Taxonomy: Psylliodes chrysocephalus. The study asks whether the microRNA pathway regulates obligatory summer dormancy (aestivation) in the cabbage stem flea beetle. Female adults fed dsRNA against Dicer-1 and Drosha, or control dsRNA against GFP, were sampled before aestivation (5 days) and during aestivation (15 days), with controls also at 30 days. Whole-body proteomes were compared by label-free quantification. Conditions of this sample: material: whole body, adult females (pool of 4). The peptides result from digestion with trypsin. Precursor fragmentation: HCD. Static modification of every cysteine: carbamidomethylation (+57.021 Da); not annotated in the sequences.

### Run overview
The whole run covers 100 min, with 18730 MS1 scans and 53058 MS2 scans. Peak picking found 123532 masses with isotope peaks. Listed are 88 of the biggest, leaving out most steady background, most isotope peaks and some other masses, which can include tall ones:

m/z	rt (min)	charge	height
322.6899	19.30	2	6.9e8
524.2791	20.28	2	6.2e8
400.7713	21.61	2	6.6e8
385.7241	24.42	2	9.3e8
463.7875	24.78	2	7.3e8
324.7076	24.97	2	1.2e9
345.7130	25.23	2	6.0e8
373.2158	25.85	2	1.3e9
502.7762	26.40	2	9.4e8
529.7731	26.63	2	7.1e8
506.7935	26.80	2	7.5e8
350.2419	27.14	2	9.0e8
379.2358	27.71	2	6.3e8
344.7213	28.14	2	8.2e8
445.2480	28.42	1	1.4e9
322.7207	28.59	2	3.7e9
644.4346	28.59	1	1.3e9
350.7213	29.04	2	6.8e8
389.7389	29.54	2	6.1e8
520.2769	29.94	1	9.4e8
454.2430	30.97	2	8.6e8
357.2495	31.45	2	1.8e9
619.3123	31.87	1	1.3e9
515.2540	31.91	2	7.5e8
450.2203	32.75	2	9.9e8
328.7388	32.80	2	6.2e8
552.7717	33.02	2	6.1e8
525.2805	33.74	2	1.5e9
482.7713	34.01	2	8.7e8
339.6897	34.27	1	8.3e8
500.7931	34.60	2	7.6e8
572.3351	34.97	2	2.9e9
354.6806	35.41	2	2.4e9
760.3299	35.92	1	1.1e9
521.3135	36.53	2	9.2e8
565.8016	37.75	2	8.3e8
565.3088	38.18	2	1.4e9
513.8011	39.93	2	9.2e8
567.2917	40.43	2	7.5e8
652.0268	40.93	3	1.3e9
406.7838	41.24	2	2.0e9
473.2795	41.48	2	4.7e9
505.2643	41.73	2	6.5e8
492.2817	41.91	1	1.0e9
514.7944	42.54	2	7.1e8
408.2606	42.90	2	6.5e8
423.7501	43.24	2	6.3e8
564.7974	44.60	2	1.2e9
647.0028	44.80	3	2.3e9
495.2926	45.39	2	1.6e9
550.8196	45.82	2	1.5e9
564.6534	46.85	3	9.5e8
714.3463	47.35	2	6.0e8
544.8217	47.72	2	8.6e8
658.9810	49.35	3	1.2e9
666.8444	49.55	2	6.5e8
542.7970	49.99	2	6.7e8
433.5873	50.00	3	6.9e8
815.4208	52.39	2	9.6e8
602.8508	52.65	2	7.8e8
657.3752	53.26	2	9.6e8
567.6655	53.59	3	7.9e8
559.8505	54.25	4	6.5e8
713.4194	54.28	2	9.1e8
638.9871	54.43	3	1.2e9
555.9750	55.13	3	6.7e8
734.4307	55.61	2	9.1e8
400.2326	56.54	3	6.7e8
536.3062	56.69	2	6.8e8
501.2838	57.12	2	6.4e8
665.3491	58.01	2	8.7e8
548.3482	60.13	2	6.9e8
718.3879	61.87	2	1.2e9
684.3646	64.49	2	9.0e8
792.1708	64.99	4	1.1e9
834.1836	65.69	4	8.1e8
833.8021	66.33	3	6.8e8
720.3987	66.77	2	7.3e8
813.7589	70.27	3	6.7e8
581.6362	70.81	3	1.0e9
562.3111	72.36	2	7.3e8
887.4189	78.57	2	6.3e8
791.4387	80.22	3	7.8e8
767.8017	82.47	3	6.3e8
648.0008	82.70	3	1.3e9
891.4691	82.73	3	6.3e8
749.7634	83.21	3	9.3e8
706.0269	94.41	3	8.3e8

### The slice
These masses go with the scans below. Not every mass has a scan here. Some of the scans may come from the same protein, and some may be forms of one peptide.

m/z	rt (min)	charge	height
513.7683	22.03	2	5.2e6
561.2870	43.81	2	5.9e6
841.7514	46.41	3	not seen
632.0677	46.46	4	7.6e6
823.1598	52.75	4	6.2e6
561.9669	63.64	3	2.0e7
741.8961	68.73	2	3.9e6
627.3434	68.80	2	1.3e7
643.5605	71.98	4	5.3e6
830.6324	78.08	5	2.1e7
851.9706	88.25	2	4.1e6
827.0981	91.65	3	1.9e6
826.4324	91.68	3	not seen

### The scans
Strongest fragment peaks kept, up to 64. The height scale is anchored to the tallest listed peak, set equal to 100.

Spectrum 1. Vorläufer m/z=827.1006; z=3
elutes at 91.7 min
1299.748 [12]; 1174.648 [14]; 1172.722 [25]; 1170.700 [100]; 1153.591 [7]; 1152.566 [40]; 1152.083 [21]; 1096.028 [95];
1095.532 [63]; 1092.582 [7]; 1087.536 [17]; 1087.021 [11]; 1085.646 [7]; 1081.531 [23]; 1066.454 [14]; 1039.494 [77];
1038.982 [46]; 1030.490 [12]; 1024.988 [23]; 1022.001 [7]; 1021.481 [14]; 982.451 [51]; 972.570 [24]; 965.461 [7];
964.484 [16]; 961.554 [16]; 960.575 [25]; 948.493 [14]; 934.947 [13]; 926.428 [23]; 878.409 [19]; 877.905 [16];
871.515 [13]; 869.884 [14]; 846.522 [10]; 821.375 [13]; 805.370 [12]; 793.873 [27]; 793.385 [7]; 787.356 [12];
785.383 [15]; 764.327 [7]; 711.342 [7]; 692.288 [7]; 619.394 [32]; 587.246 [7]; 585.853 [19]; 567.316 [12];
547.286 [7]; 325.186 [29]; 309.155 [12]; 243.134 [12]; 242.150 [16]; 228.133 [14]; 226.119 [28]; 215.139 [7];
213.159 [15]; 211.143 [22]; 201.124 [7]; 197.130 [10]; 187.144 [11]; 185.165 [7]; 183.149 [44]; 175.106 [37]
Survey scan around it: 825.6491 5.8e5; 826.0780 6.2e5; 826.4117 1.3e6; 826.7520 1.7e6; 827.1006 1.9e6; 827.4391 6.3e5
Proposed sequence: DPQTYSICTLQPLNNIFALIR via the M+2 peak (75%); else DPQTYSICTLQ(deam)PLNNIFALIR via the M+1 peak (10%)
Source protein: J domain-containing protein (PSYICH_LOCUS14478, A0A9P0DA17)
Interpreted peaks, taking the likeliest candidate:
585.853,y10^2
587.246,b5-H2O
619.394,y5
692.288,b6
787.356,b7-H2O
805.370,b7
846.522,y7
960.575,y8
1066.454,b9
1170.700,y10

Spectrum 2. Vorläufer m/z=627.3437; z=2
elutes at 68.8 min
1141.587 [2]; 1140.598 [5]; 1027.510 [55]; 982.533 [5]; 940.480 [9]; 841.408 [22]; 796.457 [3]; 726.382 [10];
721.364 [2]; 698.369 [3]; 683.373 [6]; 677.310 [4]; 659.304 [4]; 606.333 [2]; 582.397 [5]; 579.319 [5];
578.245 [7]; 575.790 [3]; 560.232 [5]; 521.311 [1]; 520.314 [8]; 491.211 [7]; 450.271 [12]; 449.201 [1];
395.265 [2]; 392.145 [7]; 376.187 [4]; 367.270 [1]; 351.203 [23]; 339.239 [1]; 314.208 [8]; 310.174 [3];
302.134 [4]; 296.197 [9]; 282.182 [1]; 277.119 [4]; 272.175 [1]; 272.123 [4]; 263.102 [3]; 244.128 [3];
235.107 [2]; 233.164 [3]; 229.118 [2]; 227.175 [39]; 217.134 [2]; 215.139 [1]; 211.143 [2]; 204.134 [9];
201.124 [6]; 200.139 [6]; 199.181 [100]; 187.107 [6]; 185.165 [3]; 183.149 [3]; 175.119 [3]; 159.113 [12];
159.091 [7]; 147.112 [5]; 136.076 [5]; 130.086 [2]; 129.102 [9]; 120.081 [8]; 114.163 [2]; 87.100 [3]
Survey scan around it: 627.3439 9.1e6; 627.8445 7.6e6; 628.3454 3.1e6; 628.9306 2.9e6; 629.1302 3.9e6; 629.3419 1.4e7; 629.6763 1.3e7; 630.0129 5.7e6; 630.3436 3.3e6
Proposed sequence: LLSVDFEVFGK (99%)
Source protein: acylphosphatase (PSYICH_LOCUS10385, A0A9P0D1R3)
Interpreted peaks:
120.081,immonium F
129.102,y1-H2O
130.086,y1-NH3
147.112,y1
187.107,y2-NH3
199.181,a2
201.124,internal-LS
204.134,y2
227.175,b2
229.118,internal-EV
235.107,internal-DF-CO
263.102,internal-DF
277.119,internal-FE
296.197,b3-H2O
302.134,internal-SVD
314.208,b3
351.203,y3
376.187,internal-FEV
392.145,internal-DFE
395.265,b4-H2O
449.201,internal-SVDF
450.271,y4
491.211,internal-VDFE
579.319,y5
726.382,y6
841.408,y7
940.480,y8
1027.510,y9
1140.598,y10

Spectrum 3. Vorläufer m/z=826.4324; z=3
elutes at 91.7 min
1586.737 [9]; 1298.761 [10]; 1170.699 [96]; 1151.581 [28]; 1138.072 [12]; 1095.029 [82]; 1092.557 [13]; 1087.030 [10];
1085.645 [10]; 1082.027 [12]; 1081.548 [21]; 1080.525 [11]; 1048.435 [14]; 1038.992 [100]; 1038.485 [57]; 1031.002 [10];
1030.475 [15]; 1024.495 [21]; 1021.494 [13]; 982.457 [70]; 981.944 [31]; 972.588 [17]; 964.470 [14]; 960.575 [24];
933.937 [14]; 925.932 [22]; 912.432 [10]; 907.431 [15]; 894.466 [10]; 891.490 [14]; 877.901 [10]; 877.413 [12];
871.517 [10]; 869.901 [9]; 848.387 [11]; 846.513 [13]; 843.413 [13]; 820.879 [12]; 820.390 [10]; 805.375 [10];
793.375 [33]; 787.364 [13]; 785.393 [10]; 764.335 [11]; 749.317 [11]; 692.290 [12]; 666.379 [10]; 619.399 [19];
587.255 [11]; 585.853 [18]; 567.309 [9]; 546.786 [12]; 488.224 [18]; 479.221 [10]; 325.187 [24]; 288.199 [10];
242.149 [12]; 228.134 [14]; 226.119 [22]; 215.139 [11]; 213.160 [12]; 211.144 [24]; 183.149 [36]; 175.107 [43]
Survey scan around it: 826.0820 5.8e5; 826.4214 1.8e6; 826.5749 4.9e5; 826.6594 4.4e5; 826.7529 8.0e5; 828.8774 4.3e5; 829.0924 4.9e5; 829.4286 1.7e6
Proposed sequence: DPQTYSICTLQPLNNIFALIR (90%)
Source protein: J domain-containing protein (PSYICH_LOCUS14478, A0A9P0DA17)
Interpreted peaks:
288.199,y2
585.853,y10^2
587.255,b5-H2O
619.399,y5
692.290,b6
787.364,b7-H2O
805.375,b7
846.513,y7
960.575,y8
1048.435,b9-H2O
1170.699,y10
1298.761,y11

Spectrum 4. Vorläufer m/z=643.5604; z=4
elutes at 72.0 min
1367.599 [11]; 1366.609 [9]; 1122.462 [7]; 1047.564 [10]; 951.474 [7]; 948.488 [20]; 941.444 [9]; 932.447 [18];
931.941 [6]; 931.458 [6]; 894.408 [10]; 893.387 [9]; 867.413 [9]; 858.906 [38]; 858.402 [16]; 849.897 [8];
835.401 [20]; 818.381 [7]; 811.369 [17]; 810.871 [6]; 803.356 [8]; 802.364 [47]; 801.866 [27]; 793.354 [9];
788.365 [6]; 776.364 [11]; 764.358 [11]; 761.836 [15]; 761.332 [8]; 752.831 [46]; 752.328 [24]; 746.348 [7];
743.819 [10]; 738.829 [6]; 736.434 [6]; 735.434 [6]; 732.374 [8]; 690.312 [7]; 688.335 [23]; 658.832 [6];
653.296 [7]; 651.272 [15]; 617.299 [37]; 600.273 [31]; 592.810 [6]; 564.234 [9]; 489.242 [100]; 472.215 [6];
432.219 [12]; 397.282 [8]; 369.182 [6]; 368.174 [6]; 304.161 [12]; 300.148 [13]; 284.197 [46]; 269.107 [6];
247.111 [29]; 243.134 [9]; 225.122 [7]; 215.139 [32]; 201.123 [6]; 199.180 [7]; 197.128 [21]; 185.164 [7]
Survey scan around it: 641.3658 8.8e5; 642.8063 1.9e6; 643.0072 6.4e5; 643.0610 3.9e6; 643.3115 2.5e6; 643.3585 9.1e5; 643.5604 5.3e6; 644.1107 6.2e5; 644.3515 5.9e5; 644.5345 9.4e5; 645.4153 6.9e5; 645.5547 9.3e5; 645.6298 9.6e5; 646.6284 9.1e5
Proposed sequence: none found

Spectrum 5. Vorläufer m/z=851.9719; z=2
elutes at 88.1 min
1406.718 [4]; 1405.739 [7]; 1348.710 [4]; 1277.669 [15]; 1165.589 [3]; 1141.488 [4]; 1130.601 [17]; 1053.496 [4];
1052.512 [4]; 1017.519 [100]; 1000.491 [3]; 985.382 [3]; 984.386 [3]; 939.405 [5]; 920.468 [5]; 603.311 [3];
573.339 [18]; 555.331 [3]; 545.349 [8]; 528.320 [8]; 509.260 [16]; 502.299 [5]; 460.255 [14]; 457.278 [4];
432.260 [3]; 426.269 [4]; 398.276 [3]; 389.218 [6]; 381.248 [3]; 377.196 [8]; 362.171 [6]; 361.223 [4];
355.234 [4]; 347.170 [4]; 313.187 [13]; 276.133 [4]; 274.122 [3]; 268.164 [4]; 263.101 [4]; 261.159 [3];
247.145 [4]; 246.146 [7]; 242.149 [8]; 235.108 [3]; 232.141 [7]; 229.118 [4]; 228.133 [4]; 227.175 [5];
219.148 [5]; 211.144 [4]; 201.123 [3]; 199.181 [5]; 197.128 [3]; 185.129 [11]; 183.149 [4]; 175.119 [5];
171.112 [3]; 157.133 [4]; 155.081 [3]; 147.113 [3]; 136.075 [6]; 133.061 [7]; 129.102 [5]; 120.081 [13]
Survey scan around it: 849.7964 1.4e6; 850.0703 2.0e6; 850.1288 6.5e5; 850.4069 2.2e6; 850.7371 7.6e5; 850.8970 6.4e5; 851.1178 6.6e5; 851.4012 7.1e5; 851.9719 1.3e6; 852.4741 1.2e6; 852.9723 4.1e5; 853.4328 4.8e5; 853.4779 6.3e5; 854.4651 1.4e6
Proposed sequence: LALGAFLPPIFADAMR (99%)
Source protein: J domain-containing protein (PSYICH_LOCUS14478, A0A9P0DA17)
Interpreted peaks:
120.081,immonium F
157.133,a2
171.112,internal-LG
175.119,y1
183.149,internal-LP-CO
185.129,b2
211.144,internal-LP
242.149,internal-ALG
261.159,internal-FL
276.133,internal-GAF
313.187,internal-ALGA
355.234,b4
377.196,y3
389.218,internal-LGAF
398.276,a5
426.269,b5
509.260,y9^2
545.349,a6
555.331,b6-H2O
573.339,b6
920.468,y8
1000.491,y9-NH3
1017.519,y9
1130.601,y10
1277.669,y11
1348.710,y12
1405.739,y13

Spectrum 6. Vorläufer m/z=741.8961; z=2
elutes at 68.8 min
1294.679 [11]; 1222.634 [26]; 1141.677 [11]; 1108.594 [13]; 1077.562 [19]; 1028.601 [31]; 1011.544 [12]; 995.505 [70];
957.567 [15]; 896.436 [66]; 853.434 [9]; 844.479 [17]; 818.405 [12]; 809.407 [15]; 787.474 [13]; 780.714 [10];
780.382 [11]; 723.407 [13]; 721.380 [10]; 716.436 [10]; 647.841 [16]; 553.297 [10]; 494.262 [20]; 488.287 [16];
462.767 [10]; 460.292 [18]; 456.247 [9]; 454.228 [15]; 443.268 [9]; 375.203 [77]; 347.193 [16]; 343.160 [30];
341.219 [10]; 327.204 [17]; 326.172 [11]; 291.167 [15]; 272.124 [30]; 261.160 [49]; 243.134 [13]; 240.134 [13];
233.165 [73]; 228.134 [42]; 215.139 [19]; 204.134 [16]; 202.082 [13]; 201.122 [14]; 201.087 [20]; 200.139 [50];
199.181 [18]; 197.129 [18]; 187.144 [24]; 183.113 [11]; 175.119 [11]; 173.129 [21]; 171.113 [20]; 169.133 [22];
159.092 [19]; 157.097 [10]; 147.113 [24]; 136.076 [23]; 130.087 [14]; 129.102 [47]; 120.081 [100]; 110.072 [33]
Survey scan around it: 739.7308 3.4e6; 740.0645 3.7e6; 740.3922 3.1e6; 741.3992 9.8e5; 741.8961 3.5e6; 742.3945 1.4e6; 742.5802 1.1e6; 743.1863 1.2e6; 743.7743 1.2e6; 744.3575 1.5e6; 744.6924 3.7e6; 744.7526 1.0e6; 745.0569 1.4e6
Proposed sequence: FLNIVSSDIFAEK (99%)
Source protein: Uncharacterized protein (PSYICH_LOCUS8730, A0A9P0GD42)
Interpreted peaks:
120.081,immonium F
129.102,y1-H2O
130.087,y1-NH3
147.113,y1
233.165,a2
261.160,b2
327.204,internal-NIV
341.219,internal-LNI
347.193,y3
375.203,b3
460.292,a4
488.287,b4
494.262,y4
809.407,y7
896.436,y8
995.505,y9
1108.594,y10
1222.634,y11
Probable second peptide in the scan: AEAAIAIEVGEALVK [z=2] - b2 201.087, b3 272.124, b4 343.160, b5 456.247, y8 844.479, y9 957.567, y10 1028.601, y11 1141.677

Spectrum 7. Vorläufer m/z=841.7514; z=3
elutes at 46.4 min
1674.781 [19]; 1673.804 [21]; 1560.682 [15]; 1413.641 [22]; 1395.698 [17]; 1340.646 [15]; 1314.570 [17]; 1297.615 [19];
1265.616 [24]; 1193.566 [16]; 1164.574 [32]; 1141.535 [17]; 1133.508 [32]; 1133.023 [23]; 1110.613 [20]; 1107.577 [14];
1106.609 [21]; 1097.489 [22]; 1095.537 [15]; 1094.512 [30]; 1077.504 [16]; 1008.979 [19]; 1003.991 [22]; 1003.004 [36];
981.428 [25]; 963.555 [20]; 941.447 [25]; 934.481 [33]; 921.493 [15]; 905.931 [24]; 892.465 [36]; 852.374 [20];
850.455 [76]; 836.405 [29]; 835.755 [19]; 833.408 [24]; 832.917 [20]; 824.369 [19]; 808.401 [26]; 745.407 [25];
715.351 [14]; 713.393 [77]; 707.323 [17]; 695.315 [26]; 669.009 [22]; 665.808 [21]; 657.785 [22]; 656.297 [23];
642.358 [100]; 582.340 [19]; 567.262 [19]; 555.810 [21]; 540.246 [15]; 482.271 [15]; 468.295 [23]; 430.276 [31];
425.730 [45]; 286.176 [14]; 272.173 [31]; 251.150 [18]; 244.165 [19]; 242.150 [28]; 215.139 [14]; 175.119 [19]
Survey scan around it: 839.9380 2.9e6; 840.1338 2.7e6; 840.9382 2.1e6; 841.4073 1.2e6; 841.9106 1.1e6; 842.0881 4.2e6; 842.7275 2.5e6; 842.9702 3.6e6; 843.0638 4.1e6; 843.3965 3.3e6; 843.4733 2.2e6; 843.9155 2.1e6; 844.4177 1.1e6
Proposed sequence: SSTGSVHWQASEGVFLHAPDLAAR (90%)
Source protein: MIR domain-containing protein (PSYICH_LOCUS5639, A0A9P0CV14)
Interpreted peaks:
175.119,y1
251.150,internal-LH
425.730,y8^2
430.276,y4
482.271,y9^2
555.810,y10^2
642.358,y6
656.297,b7
657.785,b13^2
707.323,b14^2
713.393,y7
824.369,b8-H2O
832.917,y16-NH3^2
835.755,parent-H2O^3
850.455,y8
905.931,b17^2
934.481,y17^2
941.447,b18^2
1003.004,y18^2
1110.613,y10
1314.570,b13
1413.641,b14
1673.804,b16

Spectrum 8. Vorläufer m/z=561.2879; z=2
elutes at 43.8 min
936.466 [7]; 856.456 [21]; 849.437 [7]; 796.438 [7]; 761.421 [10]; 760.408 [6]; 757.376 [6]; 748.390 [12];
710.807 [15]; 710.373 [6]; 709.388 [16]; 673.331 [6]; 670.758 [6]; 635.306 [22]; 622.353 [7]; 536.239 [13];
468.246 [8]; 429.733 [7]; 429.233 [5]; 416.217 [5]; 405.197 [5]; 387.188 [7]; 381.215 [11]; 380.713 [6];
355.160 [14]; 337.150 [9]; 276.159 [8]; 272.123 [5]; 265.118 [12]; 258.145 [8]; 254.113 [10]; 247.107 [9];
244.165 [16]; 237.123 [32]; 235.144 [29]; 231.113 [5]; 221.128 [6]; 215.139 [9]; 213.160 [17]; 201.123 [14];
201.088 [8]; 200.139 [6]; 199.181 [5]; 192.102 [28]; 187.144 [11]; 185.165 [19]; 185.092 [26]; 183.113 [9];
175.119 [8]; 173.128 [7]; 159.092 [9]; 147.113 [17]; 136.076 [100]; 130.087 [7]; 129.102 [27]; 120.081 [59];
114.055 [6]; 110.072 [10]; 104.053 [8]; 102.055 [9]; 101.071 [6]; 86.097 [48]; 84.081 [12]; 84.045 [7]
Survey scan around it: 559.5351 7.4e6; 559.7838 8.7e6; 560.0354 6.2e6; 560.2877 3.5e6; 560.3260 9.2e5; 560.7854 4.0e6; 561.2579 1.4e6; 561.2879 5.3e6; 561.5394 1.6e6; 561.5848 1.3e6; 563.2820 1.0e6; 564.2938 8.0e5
Proposed sequence: YTFSSFQIK via the M+1 peak (80%)
Source protein: acylphosphatase (PSYICH_LOCUS10385, A0A9P0D1R3), if the peptide is right
Interpreted peaks:
84.045,immonium Q-NH3
84.081,immonium K-NH3
86.097,immonium L/I
101.071,immonium Q
120.081,immonium F
129.102,y1-H2O
130.087,y1-NH3
136.076,immonium Y
147.113,y1
237.123,a2
247.107,b2-H2O
265.118,b2
622.353,y5
709.388,y6
856.456,y7

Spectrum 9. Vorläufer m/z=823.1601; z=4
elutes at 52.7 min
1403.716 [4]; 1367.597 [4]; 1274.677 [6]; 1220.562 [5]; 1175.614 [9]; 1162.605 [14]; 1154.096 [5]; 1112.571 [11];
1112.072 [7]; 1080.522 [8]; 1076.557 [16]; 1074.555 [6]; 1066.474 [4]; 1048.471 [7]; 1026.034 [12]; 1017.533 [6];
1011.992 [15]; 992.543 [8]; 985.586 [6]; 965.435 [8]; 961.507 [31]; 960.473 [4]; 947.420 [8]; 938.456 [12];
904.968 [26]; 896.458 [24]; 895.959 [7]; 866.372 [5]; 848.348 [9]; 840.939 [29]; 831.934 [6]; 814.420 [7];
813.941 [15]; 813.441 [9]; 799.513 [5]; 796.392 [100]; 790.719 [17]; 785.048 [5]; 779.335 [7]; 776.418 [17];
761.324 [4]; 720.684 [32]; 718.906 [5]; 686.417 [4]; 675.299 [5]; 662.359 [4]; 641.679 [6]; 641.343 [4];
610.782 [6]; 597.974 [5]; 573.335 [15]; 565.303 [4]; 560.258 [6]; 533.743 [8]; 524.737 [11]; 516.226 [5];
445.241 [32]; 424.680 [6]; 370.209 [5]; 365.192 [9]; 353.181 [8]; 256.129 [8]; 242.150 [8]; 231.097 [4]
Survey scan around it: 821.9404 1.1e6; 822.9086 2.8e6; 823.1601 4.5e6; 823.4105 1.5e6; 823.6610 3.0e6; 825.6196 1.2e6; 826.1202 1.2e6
Proposed sequence: YGTGSGQQSVTATELQEDINSHWLIKPGSGK via the M+1 peak (99%)
Source protein: MIR domain-containing protein (PSYICH_LOCUS5639, A0A9P0CV14)
Interpreted peaks:
231.097,internal-TE
242.150,internal-LQ
370.209,internal-KPGS
445.241,y5
573.335,y6
641.343,y17^3
641.679,y17^3 iso1
662.359,y12^2
686.417,y7
718.906,y13^2
761.324,b8-H2O
776.418,y14^2
779.335,b8
799.513,y8
831.934,y15-H2O^2
840.939,y15^2
848.348,b9-H2O
866.372,b9
895.959,y16-H2O^2
896.458,y16-NH3^2
904.968,y16^2
947.420,b10-H2O
961.507,y17^2
965.435,b10
985.586,y9
1017.533,y18-NH3^2
1026.034,y18^2
1048.471,b11-H2O
1066.474,b11
1076.557,y19^2
1112.072,y20^2
1112.571,y20^2 iso1
1154.096,y21-NH3^2
1162.605,y21^2
1220.562,b13-H2O
1367.597,b14
1403.716,y26-NH3^2

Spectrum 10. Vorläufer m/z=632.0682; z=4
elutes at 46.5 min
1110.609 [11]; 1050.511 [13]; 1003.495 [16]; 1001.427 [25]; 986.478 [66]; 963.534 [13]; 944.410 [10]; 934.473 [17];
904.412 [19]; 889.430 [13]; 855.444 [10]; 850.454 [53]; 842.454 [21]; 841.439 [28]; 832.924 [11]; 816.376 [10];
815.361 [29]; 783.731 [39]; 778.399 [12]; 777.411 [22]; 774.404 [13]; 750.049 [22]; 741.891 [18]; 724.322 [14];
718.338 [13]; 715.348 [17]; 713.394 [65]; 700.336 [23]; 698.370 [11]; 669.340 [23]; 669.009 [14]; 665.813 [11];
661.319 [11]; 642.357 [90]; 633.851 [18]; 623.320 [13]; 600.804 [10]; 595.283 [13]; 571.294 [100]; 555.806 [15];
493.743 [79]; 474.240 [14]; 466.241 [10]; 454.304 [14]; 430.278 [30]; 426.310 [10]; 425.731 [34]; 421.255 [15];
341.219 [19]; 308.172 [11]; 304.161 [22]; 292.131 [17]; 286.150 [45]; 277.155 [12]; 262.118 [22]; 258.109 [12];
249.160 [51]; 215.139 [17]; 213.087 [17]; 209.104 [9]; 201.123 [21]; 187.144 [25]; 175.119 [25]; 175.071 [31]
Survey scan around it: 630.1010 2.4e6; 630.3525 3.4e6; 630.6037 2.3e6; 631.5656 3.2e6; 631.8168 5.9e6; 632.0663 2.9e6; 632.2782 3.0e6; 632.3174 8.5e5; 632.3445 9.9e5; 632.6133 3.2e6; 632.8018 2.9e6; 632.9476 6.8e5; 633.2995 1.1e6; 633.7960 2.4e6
Proposed sequence: SSTGSVHWQASEGVFLHAPDLAAR via the M+2 peak (99%)
Source protein: MIR domain-containing protein (PSYICH_LOCUS5639, A0A9P0CV14)
Interpreted peaks:
175.071,b2
175.119,y1
258.109,b3-H2O
425.731,y8^2
430.278,y4
555.806,y10^2
623.320,y17^3
633.851,y12^2
642.357,y6
669.009,y18^3
669.340,y18^3 iso1
698.370,y13^2
713.394,y7
741.891,y14^2
750.049,y21^3
777.411,y15^2
783.731,y22^3
832.924,y16-NH3^2
841.439,y16^2
850.454,y8
934.473,y17^2
963.534,y9
1110.609,y10

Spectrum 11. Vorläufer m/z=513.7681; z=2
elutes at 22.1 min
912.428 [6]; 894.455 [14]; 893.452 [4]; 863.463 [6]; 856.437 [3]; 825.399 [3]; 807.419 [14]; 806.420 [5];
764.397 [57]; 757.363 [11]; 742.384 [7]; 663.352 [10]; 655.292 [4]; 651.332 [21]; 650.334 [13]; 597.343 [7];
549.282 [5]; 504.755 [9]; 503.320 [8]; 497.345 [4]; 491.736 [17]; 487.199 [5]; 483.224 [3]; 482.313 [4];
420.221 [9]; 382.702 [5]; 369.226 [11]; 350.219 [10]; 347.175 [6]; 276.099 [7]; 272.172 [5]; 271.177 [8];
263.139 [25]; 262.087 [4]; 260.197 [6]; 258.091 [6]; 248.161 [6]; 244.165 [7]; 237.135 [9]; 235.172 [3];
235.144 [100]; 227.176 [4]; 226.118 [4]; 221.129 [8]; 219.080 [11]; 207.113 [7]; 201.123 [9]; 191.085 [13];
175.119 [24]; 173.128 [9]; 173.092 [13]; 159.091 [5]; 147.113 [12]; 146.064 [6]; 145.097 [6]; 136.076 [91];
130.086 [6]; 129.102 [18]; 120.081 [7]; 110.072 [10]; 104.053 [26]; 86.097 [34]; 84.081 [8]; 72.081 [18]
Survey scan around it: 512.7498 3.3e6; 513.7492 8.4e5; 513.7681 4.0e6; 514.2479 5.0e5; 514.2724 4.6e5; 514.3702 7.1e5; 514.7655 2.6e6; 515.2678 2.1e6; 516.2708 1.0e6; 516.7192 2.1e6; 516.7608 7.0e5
Proposed sequence: YVTCGSVLK (99%)
Source protein: MIR domain-containing protein (PSYICH_LOCUS5639, A0A9P0CV14)
Interpreted peaks:
72.081,immonium V
84.081,immonium K-NH3
86.097,immonium L/I
129.102,y1-H2O
130.086,y1-NH3
136.076,immonium Y
147.113,y1
173.128,internal-VT-CO
201.123,internal-VT
235.144,a2
260.197,y2
262.087,internal-TC
263.139,b2
382.702,y7^2
503.320,y5
663.352,y6
764.397,y7
863.463,y8

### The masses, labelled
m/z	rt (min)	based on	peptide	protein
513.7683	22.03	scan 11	YVTCGSVLK	MIR domain-containing protein (A0A9P0CV14)
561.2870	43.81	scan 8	YTFSSFQIK via the M+1 peak (uncertain)	acylphosphatase (A0A9P0D1R3), if the peptide is right
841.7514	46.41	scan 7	SSTGSVHWQASEGVFLHAPDLAAR	MIR domain-containing protein (A0A9P0CV14)
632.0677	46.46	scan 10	SSTGSVHWQASEGVFLHAPDLAAR via the M+2 peak	MIR domain-containing protein (A0A9P0CV14)
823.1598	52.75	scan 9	YGTGSGQQSVTATELQEDINSHWLIKPGSGK via the M+1 peak	MIR domain-containing protein (A0A9P0CV14)
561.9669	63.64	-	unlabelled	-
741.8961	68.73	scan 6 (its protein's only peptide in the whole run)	FLNIVSSDIFAEK	Uncharacterized protein (A0A9P0GD42) (rests on one peptide)
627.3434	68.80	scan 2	LLSVDFEVFGK	acylphosphatase (A0A9P0D1R3)
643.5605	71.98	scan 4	unlabelled	-
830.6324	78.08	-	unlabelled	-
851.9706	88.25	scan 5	LALGAFLPPIFADAMR	J domain-containing protein (A0A9P0DA17)
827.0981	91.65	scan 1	DPQTYSICTLQPLNNIFALIR via the M+2 peak (uncertain)	J domain-containing protein (A0A9P0DA17)
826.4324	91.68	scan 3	DPQTYSICTLQPLNNIFALIR	J domain-containing protein (A0A9P0DA17)

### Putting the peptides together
- Scans 1, 3 and 5: 2 peptides of J domain-containing protein (PSYICH_LOCUS14478, A0A9P0DA17). These scans cover residues 265-285 and 1882-1897 of its 2234 residues.
- Scans 7, 9, 10 and 11: 3 peptides of MIR domain-containing protein (PSYICH_LOCUS5639, A0A9P0CV14). These scans cover residues 30-38, 55-85 and 188-211 of its 220 residues.